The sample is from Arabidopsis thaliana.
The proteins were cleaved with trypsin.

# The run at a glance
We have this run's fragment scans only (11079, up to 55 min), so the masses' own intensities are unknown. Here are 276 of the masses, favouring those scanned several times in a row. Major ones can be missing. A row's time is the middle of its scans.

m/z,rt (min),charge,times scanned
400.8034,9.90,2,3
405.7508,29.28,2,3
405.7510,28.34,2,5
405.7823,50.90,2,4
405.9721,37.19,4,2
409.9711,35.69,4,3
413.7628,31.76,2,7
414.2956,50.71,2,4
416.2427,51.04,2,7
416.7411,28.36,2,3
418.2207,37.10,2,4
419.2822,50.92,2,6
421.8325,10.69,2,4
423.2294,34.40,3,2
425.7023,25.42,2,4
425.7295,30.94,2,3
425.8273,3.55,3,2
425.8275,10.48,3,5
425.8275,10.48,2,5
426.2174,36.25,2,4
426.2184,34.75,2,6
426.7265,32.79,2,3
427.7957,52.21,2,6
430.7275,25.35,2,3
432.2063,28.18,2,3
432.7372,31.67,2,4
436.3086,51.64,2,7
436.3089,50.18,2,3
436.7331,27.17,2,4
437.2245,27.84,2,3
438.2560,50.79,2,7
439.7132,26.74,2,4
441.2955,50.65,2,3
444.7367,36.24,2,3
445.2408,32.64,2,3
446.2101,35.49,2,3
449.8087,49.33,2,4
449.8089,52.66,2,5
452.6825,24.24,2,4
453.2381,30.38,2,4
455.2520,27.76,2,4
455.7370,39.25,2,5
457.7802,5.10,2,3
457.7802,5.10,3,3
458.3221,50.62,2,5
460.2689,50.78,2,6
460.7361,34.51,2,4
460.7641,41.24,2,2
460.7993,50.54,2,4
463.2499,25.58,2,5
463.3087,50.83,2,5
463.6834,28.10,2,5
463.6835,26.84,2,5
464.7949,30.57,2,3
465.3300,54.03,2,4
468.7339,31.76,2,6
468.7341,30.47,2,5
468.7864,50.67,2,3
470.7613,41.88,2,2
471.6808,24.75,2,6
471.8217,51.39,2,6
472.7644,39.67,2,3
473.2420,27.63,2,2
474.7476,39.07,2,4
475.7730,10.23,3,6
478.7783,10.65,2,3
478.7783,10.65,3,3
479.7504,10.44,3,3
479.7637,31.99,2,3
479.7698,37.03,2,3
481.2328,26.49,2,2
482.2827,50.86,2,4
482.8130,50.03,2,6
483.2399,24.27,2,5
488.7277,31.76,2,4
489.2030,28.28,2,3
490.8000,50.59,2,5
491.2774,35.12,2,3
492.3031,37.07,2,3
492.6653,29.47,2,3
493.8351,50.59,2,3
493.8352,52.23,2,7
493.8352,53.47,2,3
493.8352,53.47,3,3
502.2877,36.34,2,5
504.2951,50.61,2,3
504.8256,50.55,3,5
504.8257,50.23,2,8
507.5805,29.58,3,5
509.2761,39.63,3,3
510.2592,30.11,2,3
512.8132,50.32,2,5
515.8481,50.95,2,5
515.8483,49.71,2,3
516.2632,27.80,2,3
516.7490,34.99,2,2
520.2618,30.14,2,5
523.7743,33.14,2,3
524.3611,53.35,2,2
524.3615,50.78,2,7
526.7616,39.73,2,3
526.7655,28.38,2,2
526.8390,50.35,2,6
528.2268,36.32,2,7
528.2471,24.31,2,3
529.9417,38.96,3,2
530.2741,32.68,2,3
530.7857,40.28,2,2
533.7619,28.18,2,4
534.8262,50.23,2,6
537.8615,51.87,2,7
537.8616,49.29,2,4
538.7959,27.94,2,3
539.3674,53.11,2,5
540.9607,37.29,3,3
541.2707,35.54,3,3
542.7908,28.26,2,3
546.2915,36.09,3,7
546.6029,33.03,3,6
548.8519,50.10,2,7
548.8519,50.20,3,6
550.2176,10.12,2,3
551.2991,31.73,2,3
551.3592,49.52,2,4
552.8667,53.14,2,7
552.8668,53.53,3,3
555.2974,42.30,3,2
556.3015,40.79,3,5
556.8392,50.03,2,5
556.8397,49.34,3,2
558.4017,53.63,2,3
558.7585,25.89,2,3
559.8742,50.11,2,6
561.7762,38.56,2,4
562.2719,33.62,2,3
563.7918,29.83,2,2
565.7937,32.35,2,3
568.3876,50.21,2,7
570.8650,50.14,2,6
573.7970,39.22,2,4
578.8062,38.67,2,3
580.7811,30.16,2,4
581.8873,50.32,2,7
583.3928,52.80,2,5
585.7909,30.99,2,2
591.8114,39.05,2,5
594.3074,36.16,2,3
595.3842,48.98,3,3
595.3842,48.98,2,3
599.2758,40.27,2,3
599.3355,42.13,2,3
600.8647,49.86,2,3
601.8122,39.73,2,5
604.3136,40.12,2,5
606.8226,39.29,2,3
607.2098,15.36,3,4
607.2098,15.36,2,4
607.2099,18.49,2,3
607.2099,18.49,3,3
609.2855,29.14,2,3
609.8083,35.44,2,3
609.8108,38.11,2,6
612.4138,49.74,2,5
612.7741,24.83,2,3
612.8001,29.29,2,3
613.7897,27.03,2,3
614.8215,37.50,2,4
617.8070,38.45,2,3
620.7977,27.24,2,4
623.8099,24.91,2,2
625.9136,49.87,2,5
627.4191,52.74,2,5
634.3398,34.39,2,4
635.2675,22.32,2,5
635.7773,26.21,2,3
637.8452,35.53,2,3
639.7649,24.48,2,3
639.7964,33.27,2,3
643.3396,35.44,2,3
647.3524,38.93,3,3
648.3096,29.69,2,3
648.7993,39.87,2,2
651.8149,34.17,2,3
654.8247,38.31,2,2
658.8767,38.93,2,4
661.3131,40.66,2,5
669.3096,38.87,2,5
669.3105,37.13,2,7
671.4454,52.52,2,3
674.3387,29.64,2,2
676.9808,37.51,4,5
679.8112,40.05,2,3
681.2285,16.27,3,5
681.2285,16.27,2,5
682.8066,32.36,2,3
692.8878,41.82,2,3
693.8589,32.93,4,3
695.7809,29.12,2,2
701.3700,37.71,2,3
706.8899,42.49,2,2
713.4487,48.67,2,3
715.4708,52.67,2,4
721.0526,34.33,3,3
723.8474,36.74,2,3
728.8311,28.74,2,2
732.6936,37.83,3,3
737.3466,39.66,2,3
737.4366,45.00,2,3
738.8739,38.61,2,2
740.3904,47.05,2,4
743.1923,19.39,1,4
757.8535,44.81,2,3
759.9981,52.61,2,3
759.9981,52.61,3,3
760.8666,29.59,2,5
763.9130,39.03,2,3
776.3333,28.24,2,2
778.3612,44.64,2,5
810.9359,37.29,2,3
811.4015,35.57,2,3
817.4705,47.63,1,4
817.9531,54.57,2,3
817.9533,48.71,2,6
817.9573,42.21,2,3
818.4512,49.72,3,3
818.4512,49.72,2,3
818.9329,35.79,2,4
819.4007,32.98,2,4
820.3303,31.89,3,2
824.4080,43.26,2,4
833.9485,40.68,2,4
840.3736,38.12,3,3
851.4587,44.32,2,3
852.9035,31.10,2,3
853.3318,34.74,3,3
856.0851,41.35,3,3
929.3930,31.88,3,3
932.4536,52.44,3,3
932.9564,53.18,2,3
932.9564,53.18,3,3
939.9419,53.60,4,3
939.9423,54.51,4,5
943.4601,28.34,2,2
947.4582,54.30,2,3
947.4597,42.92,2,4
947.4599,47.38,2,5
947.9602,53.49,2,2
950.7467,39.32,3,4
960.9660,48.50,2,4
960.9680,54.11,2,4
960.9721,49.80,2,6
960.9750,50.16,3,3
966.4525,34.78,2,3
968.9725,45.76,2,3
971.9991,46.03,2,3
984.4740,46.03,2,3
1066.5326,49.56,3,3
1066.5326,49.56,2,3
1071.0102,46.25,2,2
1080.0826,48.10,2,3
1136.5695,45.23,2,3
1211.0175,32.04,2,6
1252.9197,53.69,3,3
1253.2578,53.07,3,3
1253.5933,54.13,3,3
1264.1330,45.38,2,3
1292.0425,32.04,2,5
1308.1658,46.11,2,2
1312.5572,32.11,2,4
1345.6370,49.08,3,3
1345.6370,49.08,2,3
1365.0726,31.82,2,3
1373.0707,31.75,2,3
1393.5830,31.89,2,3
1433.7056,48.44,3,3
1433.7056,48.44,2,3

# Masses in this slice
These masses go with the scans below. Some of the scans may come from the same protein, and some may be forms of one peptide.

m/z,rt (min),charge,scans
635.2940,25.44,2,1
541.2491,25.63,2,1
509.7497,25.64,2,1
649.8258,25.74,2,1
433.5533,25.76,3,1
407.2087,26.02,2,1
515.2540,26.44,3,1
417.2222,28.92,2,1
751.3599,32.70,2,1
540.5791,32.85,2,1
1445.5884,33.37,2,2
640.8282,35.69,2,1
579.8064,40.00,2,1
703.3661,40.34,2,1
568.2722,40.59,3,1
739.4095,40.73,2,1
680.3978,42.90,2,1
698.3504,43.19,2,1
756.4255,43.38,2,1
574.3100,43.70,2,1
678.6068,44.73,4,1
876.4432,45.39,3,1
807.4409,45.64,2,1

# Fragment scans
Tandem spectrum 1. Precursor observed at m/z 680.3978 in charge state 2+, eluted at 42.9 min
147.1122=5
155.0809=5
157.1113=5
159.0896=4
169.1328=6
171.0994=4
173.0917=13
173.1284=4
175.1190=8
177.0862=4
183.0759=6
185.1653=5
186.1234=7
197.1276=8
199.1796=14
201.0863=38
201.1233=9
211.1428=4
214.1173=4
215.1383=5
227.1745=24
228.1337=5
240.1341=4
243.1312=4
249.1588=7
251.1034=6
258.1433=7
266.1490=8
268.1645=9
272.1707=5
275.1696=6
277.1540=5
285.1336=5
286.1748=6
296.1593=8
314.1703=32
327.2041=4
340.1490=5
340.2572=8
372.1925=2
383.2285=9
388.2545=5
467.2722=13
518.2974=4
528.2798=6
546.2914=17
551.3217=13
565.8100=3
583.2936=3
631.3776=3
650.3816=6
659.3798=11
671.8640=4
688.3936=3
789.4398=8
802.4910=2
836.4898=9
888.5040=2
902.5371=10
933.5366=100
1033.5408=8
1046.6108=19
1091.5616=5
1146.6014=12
Interpretation: EAILPSVVYIQK
Estimated confidence: 0.99
Annotated peaks:
y1: 147.1122
a2: 173.0917
b2-18: 183.0759
internal-IL-28: 199.1796
b2: 201.0863
internal-LP: 211.1428
internal-IL: 227.1745
internal-YI-28: 249.1588
y2-17: 258.1433
y2: 275.1696
internal-YI: 277.1540
a3: 286.1748
b3-18: 296.1593
b3: 314.1703
internal-PSVV: 383.2285
y3: 388.2545
y8^2+: 467.2722
internal-PSVVY: 546.2914
y4: 551.3217
y5: 650.3816
y7: 836.4898
y8: 933.5366
y9: 1046.6108

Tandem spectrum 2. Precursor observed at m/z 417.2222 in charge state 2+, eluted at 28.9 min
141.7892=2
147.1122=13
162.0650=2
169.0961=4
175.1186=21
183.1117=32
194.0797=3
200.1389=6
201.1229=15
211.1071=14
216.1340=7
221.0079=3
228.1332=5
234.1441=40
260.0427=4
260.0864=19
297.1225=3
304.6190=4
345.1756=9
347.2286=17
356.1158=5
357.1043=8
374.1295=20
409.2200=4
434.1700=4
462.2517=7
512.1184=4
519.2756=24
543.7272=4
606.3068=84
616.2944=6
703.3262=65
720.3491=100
Interpretation: LNSGDISK
Estimated confidence: 0.99
Annotated peaks:
y1: 147.1122
internal-IS-18: 183.1117
a2: 200.1389
internal-IS: 201.1229
b2-17: 211.1071
y2-18: 216.1340
b2: 228.1332
y2: 234.1441
internal-SGD: 260.0864
y3: 347.2286
internal-NSGD: 374.1295
y4: 462.2517
y5: 519.2756
y6: 606.3068
y7-17: 703.3262
y7: 720.3491

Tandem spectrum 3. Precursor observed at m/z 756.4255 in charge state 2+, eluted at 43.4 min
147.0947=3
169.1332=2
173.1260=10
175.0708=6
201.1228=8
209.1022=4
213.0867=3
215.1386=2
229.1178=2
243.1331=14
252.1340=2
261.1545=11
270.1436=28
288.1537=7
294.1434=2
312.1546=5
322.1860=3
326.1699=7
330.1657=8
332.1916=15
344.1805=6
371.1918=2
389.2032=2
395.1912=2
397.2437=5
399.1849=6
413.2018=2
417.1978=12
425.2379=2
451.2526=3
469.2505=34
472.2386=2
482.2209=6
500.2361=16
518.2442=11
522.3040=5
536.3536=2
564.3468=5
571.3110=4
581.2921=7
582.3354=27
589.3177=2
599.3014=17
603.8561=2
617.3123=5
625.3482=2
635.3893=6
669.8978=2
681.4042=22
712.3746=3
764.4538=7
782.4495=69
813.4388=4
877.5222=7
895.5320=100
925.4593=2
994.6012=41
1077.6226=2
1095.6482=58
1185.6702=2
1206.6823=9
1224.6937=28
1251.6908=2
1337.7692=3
Interpretation: SSLETVLTVLHAGGK
Estimated confidence: 0.99
Annotated peaks:
internal-SL-28: 173.1260
b2: 175.0708
internal-SL: 201.1228
internal-HA: 209.1022
internal-LT: 215.1386
internal-LE: 243.1331
y3: 261.1545
b3-18: 270.1436
b3: 288.1537
internal-SLE-18: 312.1546
internal-LHA: 322.1860
internal-LET-18: 326.1699
internal-SLE: 330.1657
y4: 332.1916
internal-LET: 344.1805
a4: 389.2032
b4-18: 399.1849
b4: 417.1978
y5: 469.2505
b5-18: 500.2361
b5: 518.2442
y6: 582.3354
a6: 589.3177
b6-18: 599.3014
b6: 617.3123
y7: 681.4042
y8: 782.4495
b8-18: 813.4388
y9-18: 877.5222
y9: 895.5320
y10: 994.6012
y11: 1095.6482
y12-18: 1206.6823
y12: 1224.6937
b12: 1251.6908
y13: 1337.7692

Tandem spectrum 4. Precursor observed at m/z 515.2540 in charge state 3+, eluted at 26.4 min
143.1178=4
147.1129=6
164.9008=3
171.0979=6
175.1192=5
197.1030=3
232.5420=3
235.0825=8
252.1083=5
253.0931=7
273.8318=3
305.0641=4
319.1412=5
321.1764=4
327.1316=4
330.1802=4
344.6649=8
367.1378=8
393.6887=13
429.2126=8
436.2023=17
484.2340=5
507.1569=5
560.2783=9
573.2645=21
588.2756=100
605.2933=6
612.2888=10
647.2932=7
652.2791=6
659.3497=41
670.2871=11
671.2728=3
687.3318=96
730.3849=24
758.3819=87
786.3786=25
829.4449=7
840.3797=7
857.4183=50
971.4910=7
Interpretation: GRETSGVAVNHDSSK
Estimated confidence: 0.99
Annotated peaks:
y1: 147.1129
b2-17: 197.1030
internal-NH: 252.1083
internal-HD: 253.0931
y3: 321.1764
internal-NHD: 367.1378
y7^2+: 393.6887
y8^2+: 429.2126
y4: 436.2023
a6: 560.2783
y5: 573.2645
b6: 588.2756
b12^2+: 612.2888
b13-17^2+: 647.2932
a7: 659.3497
y6-17: 670.2871
b7: 687.3318
a8: 730.3849
b8: 758.3819
y7: 786.3786
y8-17: 840.3797
y8: 857.4183
b10: 971.4910

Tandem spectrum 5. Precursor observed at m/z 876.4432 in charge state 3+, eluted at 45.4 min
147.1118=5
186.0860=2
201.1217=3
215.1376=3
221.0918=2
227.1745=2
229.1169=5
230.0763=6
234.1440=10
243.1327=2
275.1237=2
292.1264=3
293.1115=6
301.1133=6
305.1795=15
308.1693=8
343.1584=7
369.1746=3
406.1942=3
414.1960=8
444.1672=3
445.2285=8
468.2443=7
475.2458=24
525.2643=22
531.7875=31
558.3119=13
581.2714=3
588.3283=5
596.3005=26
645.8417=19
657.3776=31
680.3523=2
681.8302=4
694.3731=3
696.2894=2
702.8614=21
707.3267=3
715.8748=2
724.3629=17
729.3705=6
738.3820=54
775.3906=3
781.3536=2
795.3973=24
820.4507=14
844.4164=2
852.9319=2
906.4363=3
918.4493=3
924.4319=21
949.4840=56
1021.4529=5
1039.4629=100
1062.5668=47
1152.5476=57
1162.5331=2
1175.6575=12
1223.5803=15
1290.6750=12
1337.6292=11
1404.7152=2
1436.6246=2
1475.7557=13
Interpretation: GLHHLVYEILDNAIDEAQAGYASK
Estimated confidence: 0.99
Annotated peaks:
y1: 147.1118
internal-NA: 186.0860
internal-LD-28: 201.1217
internal-EI-28: 215.1376
internal-GY: 221.0918
internal-IL: 227.1745
internal-LD: 229.1169
internal-DN: 230.0763
y2: 234.1440
internal-EI: 243.1327
internal-HH: 275.1237
internal-AGY: 292.1264
internal-YE: 293.1115
internal-DNA: 301.1133
y3: 305.1795
b3: 308.1693
internal-LDN: 343.1584
internal-YEI: 406.1942
internal-LDNA: 414.1960
internal-DEAQ: 444.1672
b4: 445.2285
y4: 468.2443
b8^2+: 475.2458
y5: 525.2643
b9^2+: 531.7875
b5: 558.3119
b10^2+: 588.3283
y6: 596.3005
b11^2+: 645.8417
b6: 657.3776
b12^2+: 702.8614
y7-17: 707.3267
y7: 724.3629
b13-18^2+: 729.3705
b13^2+: 738.3820
y8: 795.3973
y9: 924.4319
b8: 949.4840
y10-18: 1021.4529
y10: 1039.4629
b9: 1062.5668
y11: 1152.5476
b10: 1175.6575
y12: 1223.5803
b11: 1290.6750
y13: 1337.6292
b12: 1404.7152
b13: 1475.7557

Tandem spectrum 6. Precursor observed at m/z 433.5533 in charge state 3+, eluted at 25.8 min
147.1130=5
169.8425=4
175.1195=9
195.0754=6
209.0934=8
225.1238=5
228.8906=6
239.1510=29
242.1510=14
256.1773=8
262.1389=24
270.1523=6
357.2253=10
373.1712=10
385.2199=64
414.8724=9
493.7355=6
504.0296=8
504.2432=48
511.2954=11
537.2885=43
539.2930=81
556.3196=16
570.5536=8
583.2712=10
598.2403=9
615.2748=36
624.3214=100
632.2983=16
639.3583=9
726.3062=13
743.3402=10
Interpretation: VREPGQQNQDK
Estimated confidence: 0.99
Annotated peaks:
y1: 147.1130
b2-17: 239.1510
b2: 256.1773
y2: 262.1389
b5^2+: 270.1523
a3: 357.2253
y3-17: 373.1712
b3: 385.2199
y4: 504.2432
a5: 511.2954
b5: 539.2930
y5-17: 615.2748
y5: 632.2983
y6-17: 743.3402

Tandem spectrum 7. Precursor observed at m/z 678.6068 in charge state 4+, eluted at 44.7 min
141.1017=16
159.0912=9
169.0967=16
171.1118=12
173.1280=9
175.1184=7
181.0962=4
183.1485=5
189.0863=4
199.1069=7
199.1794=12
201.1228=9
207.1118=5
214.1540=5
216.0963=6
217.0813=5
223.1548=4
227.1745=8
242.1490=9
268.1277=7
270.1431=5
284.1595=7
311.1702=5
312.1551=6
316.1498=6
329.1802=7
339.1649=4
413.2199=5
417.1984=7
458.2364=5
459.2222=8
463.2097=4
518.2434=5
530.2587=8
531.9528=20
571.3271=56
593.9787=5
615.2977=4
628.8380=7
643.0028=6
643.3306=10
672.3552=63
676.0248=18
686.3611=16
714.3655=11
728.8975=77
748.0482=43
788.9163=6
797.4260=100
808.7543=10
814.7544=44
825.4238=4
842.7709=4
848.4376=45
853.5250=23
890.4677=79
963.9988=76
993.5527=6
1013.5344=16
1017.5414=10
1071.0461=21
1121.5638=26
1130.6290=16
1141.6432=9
Interpretation: APTSLTDVFWHISDLSVRPVMPSR
Estimated confidence: 0.99
Annotated peaks:
a2: 141.1017
immonium W: 159.0912
b2: 169.0967
internal-PT-28: 171.1118
internal-SL-28: 173.1280
y1: 175.1184
internal-PT-18: 181.0962
internal-TS: 189.0863
internal-PT: 199.1069
internal-SL: 201.1228
internal-TD: 217.0813
a3: 242.1490
b3: 270.1431
internal-TDV: 316.1498
b4-18: 339.1649
y7-17^2+: 413.2199
internal-SLTD: 417.1984
y14^3+: 531.9528
y10^2+: 571.3271
y15^3+: 593.9787
internal-PTSLTD: 615.2977
y11^2+: 628.8380
y16^3+: 643.0028
y12^2+: 672.3552
y6: 686.3611
y18^3+: 714.3655
y13^2+: 728.8975
y19^3+: 748.0482
y14-17^2+: 788.9163
y14^2+: 797.4260
y21^3+: 814.7544
y22^3+: 848.4376
y15^2+: 890.4677
y16^2+: 963.9988
y18^2+: 1071.0461
y19^2+: 1121.5638
y10: 1141.6432

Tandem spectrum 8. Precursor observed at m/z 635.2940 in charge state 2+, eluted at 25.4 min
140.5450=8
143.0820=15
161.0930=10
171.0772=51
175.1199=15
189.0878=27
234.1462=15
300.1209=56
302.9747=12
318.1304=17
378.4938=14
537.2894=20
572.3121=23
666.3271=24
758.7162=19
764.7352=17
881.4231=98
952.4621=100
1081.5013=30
Interpretation: STEASQETTTSK
Estimated confidence: 0.99
Annotated peaks:
a2: 161.0930
b2-18: 171.0772
b2: 189.0878
y2: 234.1462
b3-18: 300.1209
b3: 318.1304
y5: 537.2894
y6: 666.3271
y8: 881.4231
y9: 952.4621
y10: 1081.5013

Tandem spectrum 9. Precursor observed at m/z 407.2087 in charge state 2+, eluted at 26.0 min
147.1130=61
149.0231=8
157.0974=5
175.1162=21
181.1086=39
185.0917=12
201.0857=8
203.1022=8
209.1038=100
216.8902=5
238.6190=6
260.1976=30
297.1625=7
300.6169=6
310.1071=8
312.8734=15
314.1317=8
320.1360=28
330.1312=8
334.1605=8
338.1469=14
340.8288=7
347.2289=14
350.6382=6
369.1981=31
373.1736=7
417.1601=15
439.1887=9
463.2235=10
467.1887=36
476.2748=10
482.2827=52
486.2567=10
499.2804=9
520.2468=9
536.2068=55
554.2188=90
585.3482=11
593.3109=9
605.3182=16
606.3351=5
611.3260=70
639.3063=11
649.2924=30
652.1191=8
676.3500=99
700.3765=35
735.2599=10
Interpretation: HAEESLK
Estimated confidence: 0.99
Annotated peaks:
y1: 147.1130
a2: 181.1086
internal-AE: 201.0857
b2: 209.1038
y2: 260.1976
b3-18: 320.1360
internal-AEE: 330.1312
b6^2+: 334.1605
b3: 338.1469
y3: 347.2289
internal-AEES: 417.1601
b4: 467.1887
y4: 476.2748
b5-18: 536.2068
b5: 554.2188
y5: 605.3182
b6-18: 649.2924
y6: 676.3500

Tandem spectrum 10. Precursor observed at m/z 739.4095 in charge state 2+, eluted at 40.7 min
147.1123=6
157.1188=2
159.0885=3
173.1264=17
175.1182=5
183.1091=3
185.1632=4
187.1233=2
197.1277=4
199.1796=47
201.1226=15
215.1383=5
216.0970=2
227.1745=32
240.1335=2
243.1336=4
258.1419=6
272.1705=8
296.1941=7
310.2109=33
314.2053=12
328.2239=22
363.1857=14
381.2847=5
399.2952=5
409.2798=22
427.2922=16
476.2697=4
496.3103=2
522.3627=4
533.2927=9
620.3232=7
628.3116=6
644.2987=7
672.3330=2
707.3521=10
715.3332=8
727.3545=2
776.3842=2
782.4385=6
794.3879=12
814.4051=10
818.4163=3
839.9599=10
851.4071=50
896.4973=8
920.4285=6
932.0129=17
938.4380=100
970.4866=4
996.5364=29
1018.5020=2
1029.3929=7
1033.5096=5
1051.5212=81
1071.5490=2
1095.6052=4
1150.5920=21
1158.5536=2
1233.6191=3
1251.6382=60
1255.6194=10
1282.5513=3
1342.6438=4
Interpretation: IITVLSGSSSGLSEK
Estimated confidence: 0.99
Annotated peaks:
y1: 147.1123
internal-TV-28: 173.1264
internal-IT-18: 197.1277
a2: 199.1796
internal-TV: 201.1226
internal-IT: 215.1383
b2: 227.1745
y2-18: 258.1419
internal-ITV-18: 296.1941
b3-18: 310.2109
internal-ITV: 314.2053
b3: 328.2239
y3: 363.1857
a4: 399.2952
b4-18: 409.2798
b4: 427.2922
y4: 476.2697
b5-18: 522.3627
y5: 533.2927
y6: 620.3232
y7: 707.3521
y8: 794.3879
y9: 851.4071
y10-18: 920.4285
y10: 938.4380
y11-18: 1033.5096
y11: 1051.5212
y12: 1150.5920
y13-18: 1233.6191
y13: 1251.6382

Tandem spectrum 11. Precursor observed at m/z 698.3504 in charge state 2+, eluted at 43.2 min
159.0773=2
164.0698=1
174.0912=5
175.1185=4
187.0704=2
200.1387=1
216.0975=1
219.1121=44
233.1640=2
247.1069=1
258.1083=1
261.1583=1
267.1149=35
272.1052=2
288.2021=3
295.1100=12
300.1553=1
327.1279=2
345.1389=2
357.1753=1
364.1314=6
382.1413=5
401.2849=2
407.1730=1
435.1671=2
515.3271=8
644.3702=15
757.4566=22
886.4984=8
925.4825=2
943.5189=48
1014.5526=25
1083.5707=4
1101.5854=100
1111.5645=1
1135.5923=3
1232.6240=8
Interpretation: YMSAGEIENILR
Estimated confidence: 0.99
Annotated peaks:
internal-SA: 159.0773
y1: 175.1185
internal-GE: 187.0704
internal-SAG: 216.0975
internal-AGE: 258.1083
a2: 267.1149
y2: 288.2021
b2: 295.1100
internal-GEI: 300.1553
internal-SAGE: 345.1389
internal-IEN: 357.1753
b3-18: 364.1314
b3: 382.1413
y3: 401.2849
b4-18: 435.1671
y4: 515.3271
y5: 644.3702
y6: 757.4566
y7: 886.4984
y8: 943.5189
y9: 1014.5526
y10-18: 1083.5707
y10: 1101.5854
y11: 1232.6240

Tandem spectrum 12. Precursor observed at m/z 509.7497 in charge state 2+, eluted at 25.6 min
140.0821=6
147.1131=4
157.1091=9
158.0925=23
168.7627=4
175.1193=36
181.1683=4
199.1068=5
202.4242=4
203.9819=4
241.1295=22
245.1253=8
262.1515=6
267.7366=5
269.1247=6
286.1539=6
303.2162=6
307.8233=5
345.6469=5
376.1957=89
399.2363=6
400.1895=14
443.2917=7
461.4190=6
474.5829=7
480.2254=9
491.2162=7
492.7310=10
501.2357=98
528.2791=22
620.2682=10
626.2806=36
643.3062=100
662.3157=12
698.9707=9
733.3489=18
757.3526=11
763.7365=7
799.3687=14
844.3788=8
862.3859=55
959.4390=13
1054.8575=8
Interpretation: REIEDNSR
Estimated confidence: 0.99
Annotated peaks:
y1-18: 157.1091
y1-17: 158.0925
y1: 175.1193
y2-17: 245.1253
y2: 262.1515
b2-17: 269.1247
b2: 286.1539
y3: 376.1957
b3: 399.2363
y4: 491.2162
precursor-17^2+: 501.2357
b4: 528.2791
y5: 620.2682
b5-17: 626.2806
b5: 643.3062
y6: 733.3489
b6: 757.3526
b7: 844.3788
y7: 862.3859

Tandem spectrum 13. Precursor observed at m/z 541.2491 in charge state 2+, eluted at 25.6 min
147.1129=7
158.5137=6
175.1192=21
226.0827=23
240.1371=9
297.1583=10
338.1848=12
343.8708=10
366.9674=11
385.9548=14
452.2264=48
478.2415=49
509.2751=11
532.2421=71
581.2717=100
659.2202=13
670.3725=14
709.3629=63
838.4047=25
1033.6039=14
Interpretation: ENEKENYR
Estimated confidence: 0.99
Annotated peaks:
y1: 175.1192
b2-18: 226.0827
y2: 338.1848
y3: 452.2264
precursor-18^2+: 532.2421
y4: 581.2717
y5: 709.3629
y6: 838.4047

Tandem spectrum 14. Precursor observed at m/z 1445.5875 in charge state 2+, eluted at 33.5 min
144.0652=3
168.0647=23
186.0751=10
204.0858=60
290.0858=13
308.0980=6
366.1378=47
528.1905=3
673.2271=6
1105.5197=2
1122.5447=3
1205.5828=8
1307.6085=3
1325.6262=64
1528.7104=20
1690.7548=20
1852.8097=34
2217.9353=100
Interpretation: not identified

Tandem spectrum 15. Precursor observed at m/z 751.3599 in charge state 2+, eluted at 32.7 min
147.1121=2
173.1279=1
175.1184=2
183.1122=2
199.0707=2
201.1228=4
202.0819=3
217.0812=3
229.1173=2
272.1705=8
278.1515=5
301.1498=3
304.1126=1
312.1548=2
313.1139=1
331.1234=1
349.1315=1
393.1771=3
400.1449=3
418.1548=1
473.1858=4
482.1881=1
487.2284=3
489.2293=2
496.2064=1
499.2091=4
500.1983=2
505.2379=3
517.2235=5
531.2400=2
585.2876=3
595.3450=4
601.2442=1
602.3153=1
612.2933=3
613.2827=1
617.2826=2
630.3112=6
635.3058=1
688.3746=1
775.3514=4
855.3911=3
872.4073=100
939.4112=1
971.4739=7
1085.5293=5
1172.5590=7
Interpretation: ISESNVPGTSEEPR
Estimated confidence: 0.99
Annotated peaks:
a2: 173.1279
y1: 175.1184
b2-18: 183.1122
internal-SE-18: 199.0707
b2: 201.1228
internal-SN: 202.0819
internal-SE: 217.0812
y2: 272.1705
internal-SNV: 301.1498
internal-SES: 304.1126
b3-18: 312.1548
internal-ESN-18: 313.1139
internal-ESN: 331.1234
internal-SESN: 418.1548
b5: 531.2400
internal-PGTSEE: 601.2442
a6: 602.3153
b6-18: 612.2933
b6-17: 613.2827
y5: 617.2826
b6: 630.3112
y7: 775.3514
y8-17: 855.3911
y8: 872.4073
y9: 971.4739
y10: 1085.5293
y11: 1172.5590

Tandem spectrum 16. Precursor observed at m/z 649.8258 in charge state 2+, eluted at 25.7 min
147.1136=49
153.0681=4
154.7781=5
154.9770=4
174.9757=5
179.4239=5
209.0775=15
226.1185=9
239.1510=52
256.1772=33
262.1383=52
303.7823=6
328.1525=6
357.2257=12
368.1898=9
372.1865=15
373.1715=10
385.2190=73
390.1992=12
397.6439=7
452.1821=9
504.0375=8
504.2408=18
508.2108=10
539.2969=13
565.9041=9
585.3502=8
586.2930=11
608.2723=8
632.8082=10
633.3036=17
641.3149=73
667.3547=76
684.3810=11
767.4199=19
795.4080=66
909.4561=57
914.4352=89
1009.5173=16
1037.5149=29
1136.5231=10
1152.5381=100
The same neutral mass as scan 6, in a different charge state and at about the same time. Shared peaks include scan 6's b2, b3, b5, y1, y2 and y4.
Interpretation: VREPGQQNQDK
Estimated confidence: 0.99
Annotated peaks:
y1: 147.1136
b2-17: 239.1510
b2: 256.1772
y2: 262.1383
a3: 357.2257
b3-17: 368.1898
y3-18: 372.1865
y3-17: 373.1715
b3: 385.2190
y3: 390.1992
y4: 504.2408
b5: 539.2969
precursor-17^2+: 641.3149
b6: 667.3547
a7: 767.4199
b7: 795.4080
b8: 909.4561
y8: 914.4352
a9: 1009.5173
b9: 1037.5149
b10: 1152.5381

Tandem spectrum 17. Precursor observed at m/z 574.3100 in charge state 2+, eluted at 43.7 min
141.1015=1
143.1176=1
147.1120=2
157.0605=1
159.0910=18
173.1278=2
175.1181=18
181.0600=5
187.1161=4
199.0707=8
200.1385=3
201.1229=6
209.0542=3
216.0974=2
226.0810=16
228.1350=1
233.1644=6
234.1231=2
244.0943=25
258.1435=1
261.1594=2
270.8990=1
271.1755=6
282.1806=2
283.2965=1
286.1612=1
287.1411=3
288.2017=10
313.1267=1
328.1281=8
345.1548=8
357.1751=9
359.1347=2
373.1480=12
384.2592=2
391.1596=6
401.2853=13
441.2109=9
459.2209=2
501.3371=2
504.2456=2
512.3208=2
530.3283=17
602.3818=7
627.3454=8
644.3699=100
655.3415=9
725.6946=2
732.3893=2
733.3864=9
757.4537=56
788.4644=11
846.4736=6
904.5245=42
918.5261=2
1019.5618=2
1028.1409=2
Interpretation: ENFINELIR
Estimated confidence: 0.99
Annotated peaks:
y1: 175.1181
internal-IN-28: 200.1385
a2: 216.0974
b2-18: 226.0810
internal-IN: 228.1350
internal-FI-28: 233.1644
b2: 244.0943
internal-FI: 261.1594
y2-17: 271.1755
y2: 288.2017
internal-INE: 357.1751
b3-18: 373.1480
y3-17: 384.2592
b3: 391.1596
y3: 401.2853
b4: 504.2456
y4-18: 512.3208
y4: 530.3283
y5-17: 627.3454
y5: 644.3699
y6: 757.4537
y7: 904.5245

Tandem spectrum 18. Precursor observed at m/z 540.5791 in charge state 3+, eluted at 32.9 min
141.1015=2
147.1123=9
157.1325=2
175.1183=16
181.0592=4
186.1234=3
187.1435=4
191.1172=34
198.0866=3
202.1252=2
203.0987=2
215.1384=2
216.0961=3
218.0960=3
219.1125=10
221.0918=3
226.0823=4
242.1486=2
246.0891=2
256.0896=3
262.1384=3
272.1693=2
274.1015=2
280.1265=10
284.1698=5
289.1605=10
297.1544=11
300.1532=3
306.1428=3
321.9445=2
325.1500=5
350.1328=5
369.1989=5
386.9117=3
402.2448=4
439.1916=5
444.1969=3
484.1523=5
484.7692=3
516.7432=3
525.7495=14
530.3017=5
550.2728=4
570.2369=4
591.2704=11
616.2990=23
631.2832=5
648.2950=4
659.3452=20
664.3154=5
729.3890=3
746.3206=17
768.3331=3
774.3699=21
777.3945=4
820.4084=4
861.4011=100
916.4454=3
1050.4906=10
Interpretation: [-17.0265]-QNVNMGSEINHEHK
Estimated confidence: 0.99
Annotated peaks:
y1: 147.1123
a2: 198.0866
b2: 226.0823
internal-GSE-18: 256.0896
internal-GSE: 274.1015
y2: 284.1698
a3: 297.1544
b3: 325.1500
b4: 439.1916
y9-18^2+: 516.7432
y9^2+: 525.7495
y4: 550.2728
b5: 570.2369
y10^2+: 591.2704
y11^2+: 648.2950
y5: 664.3154
y6: 777.3945
y9: 1050.4906
Likely also present: AFSDEQINR [z=2] - y1 175.1183, b2 219.1125, y2 289.1605, b3 306.1428, y3 402.2448, y4 530.3017, y5 659.3452, y6 774.3699, y7 861.4011

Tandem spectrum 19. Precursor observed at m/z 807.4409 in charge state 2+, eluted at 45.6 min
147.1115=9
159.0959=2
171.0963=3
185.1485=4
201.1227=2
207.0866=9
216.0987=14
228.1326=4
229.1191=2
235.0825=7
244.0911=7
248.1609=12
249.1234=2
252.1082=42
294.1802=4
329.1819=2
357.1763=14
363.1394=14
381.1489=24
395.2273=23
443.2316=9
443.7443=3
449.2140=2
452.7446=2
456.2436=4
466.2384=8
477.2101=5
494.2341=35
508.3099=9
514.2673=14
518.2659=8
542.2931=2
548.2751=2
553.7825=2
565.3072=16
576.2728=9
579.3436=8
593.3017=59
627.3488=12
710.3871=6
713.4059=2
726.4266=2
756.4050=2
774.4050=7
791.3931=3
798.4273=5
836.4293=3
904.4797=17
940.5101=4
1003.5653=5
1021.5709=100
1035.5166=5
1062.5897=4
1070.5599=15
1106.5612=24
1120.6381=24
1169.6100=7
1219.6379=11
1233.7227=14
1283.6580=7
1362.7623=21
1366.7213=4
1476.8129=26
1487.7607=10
Interpretation: HNELVPTLMAIFTK
Estimated confidence: 0.99
Annotated peaks:
y1: 147.1115
internal-NE-28: 216.0987
b2-17: 235.0825
internal-NE: 244.0911
y2: 248.1609
internal-FT: 249.1234
b2: 252.1082
internal-NEL: 357.1763
b3-18: 363.1394
b3: 381.1489
y3: 395.2273
internal-PTLM: 443.2316
b8-18^2+: 443.7443
b8^2+: 452.7446
internal-NELV: 456.2436
a4: 466.2384
b4-17: 477.2101
b4: 494.2341
y4: 508.3099
internal-PTLMA: 514.2673
b9^2+: 518.2659
b10^2+: 553.7825
a5: 565.3072
b5-17: 576.2728
y5: 579.3436
b5: 593.3017
internal-PTLMAI: 627.3488
y6: 710.3871
b7: 791.3931
precursor-18^2+: 798.4273
b8: 904.4797
y9-18: 1003.5653
y9: 1021.5709
b9: 1035.5166
b10: 1106.5612
y10: 1120.6381
b11: 1219.6379
y11: 1233.7227
y12: 1362.7623
b12: 1366.7213
y13: 1476.8129

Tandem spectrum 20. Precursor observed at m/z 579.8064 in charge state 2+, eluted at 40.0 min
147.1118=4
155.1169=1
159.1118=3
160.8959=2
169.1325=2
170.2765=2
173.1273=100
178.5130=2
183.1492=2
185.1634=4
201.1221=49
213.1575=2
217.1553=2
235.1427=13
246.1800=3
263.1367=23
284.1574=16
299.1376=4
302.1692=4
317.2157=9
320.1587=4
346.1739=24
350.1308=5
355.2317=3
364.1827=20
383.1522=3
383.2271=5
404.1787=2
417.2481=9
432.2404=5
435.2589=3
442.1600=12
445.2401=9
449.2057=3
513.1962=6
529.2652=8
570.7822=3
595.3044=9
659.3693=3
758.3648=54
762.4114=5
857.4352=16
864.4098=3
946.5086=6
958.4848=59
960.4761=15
Interpretation: SITVYYDAVK
Estimated confidence: 0.99
Annotated peaks:
y1: 147.1118
a2: 173.1273
b2: 201.1221
internal-VY-28: 235.1427
y2: 246.1800
internal-VY: 263.1367
b3-18: 284.1574
b3: 302.1692
y3: 317.2157
internal-TVY-18: 346.1739
internal-YDA: 350.1308
internal-TVY: 364.1827
b4-18: 383.2271
y4: 432.2404
internal-YYD: 442.1600
internal-YYDA: 513.1962
y5: 595.3044
y6: 758.3648
y7: 857.4352
y8: 958.4848

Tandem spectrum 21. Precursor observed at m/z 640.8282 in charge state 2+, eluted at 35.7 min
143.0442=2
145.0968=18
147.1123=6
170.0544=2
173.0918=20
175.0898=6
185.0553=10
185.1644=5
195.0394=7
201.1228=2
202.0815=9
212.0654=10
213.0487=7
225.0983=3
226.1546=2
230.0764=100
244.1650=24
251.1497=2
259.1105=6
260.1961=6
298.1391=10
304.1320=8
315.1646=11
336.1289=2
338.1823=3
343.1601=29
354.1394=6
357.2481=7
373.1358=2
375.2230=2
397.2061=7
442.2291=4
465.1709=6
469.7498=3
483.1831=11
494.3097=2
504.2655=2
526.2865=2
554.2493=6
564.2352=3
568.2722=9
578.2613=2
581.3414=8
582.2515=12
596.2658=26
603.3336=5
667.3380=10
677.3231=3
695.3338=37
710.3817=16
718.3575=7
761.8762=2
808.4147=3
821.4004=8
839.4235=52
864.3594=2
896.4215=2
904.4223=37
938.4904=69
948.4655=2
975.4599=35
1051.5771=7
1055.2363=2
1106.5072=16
Interpretation: DNIVEESHLPK
Estimated confidence: 0.99
Annotated peaks:
y1: 147.1123
a2: 202.0815
b2-18: 212.0654
b2-17: 213.0487
internal-SH: 225.0983
y2-18: 226.1546
b2: 230.0764
y2: 244.1650
internal-HL: 251.1497
a3: 315.1646
internal-ESH-18: 336.1289
internal-SHL: 338.1823
b3: 343.1601
internal-ESH: 354.1394
y3: 357.2481
b4: 442.2291
y8^2+: 469.7498
internal-EESH: 483.1831
y4: 494.3097
y9^2+: 526.2865
b5-17: 554.2493
y5: 581.3414
y6: 710.3817
y7: 839.4235
y8: 938.4904
y9: 1051.5771
Likely also present: TAMAGEDVEDIK [z=2] - b2 173.0918, y2 260.1961, b3 304.1320, y3 375.2230, y4 504.2655, y5 603.3336, y6 718.3575, y8 904.4223, y9 975.4599, y10 1106.5072

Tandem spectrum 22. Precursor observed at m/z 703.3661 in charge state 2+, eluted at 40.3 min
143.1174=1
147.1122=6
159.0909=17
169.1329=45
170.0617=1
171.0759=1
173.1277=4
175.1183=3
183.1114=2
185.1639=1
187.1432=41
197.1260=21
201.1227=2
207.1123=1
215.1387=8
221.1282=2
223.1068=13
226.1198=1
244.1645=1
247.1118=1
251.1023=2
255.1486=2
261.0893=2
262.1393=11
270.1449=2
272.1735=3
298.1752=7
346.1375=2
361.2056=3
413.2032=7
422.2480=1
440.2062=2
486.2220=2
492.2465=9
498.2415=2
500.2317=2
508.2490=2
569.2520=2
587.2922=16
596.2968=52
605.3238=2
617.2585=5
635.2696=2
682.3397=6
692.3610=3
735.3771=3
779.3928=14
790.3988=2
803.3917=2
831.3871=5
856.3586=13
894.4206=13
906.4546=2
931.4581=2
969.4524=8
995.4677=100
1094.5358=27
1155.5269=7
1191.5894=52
Interpretation: TIPVTDSSIMVDK
Estimated confidence: 0.99
Annotated peaks:
y1: 147.1122
internal-VT-28: 173.1277
internal-VT-18: 183.1114
a2: 187.1432
b2-18: 197.1260
internal-VT: 201.1227
b2: 215.1387
y2: 262.1393
internal-PVT: 298.1752
y3: 361.2056
internal-PVTD: 413.2032
y4: 492.2465
y9^2+: 498.2415
internal-PVTDS: 500.2317
y11-18^2+: 587.2922
y11^2+: 596.2968
y6: 692.3610
y7: 779.3928
y8: 894.4206
y9: 995.4677
y10: 1094.5358
y11: 1191.5894

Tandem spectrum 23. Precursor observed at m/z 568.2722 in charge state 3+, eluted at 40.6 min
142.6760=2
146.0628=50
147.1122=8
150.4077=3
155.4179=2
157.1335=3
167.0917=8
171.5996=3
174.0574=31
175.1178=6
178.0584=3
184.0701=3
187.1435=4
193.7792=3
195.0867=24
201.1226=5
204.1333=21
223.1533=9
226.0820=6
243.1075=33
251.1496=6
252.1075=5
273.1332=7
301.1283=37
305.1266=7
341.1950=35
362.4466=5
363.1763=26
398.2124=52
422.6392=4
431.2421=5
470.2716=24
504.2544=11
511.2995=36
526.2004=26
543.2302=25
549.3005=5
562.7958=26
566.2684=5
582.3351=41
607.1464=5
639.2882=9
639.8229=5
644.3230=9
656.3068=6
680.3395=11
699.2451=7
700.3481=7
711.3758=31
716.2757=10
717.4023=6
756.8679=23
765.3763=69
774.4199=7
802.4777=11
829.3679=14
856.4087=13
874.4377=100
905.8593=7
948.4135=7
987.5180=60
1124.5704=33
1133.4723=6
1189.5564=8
Interpretation: [+42.0106]-MNQYHIYEAIGHGK
Estimated confidence: 0.99
Annotated peaks:
a1: 146.0628
y1: 147.1122
internal-GH-28: 167.0917
b1: 174.0574
internal-GH: 195.0867
y2: 204.1333
internal-HI-28: 223.1533
internal-NQ: 243.1075
internal-HI: 251.1496
internal-GHG: 252.1075
internal-YH-28: 273.1332
internal-YH: 301.1283
y3: 341.1950
y4: 398.2124
y5: 511.2995
internal-NQYH: 543.2302
y10^2+: 562.7958
y6: 582.3351
y11^2+: 644.3230
b5-17: 699.2451
y7: 711.3758
b5: 716.2757
y13-17^2+: 756.8679
y13^2+: 765.3763
b6: 829.3679
y8: 874.4377
y9: 987.5180
y10: 1124.5704

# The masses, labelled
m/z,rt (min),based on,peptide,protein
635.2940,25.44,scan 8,STEASQETTTSK,GYRBM
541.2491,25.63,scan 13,ENEKENYR,RUK
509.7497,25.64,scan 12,REIEDNSR,SEC31B
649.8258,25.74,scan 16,VREPGQQNQDK,TSN1
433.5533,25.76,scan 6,VREPGQQNQDK,TSN1
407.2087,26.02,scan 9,HAEESLK,KPNB1
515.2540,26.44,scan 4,GRETSGVAVNHDSSK,RUK
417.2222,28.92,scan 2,LNSGDISK,SEC31B
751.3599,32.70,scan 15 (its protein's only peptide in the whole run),ISESNVPGTSEEPR,hypothetical protein (A0A7G2DYD0) (rests on one peptide)
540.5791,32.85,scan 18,[-17.0265]-QNVNMGSEINHEHK,F15D2.28
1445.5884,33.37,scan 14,unknown,-
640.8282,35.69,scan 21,DNIVEESHLPK,CYP706A1
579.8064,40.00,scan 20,SITVYYDAVK,Mitochondrial transcription termination factor family protein (A0A654EKM3)
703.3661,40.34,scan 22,TIPVTDSSIMVDK,CAMTA3
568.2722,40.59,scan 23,[+42.0106]-MNQYHIYEAIGHGK,RUK
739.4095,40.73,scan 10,IITVLSGSSSGLSEK,RUK
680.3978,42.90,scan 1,EAILPSVVYIQK,W2 domain-containing protein (A0A5S9WSD8)
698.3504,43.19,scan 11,YMSAGEIENILR,PAT1
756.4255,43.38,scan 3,SSLETVLTVLHAGGK,GYRBM (or a close relative)
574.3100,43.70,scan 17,ENFINELIR,RPL7B
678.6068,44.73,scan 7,APTSLTDVFWHISDLSVRPVMPSR,RUK
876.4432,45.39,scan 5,GLHHLVYEILDNAIDEAQAGYASK,GYRBM
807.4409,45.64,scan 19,HNELVPTLMAIFTK,Mitochondrial transcription termination factor family protein (A0A654EKM3)

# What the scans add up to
- Scans 2 and 12: 2 peptides of Protein transport protein SEC31 homolog B (SEC31B, Q8L611). These scans cover residues 1026-1033 and 1042-1049 of its 1104 residues.
- Scans 3, 5 and 8: 3 peptides of DNA gyrase subunit B, mitochondrial (GYRBM, Q94BZ7). These scans cover residues 78-89, 120-143 and 174-188 of its 732 residues. 1 of the peptides could also come from a close relative.
- Scans 4, 7, 10, 13 and 23: 5 peptides of Serine/threonine-protein kinase RUNKEL (RUK, F4JY37). These scans cover residues 1-14, 369-376, 488-526 and 561-575 of its 1366 residues.
- Scans 19 and 20: 2 peptides of Mitochondrial transcription termination factor family protein (AN1_LOCUS5188, A0A654EKM3). These scans cover residues 153-162 and 398-411 of its 415 residues.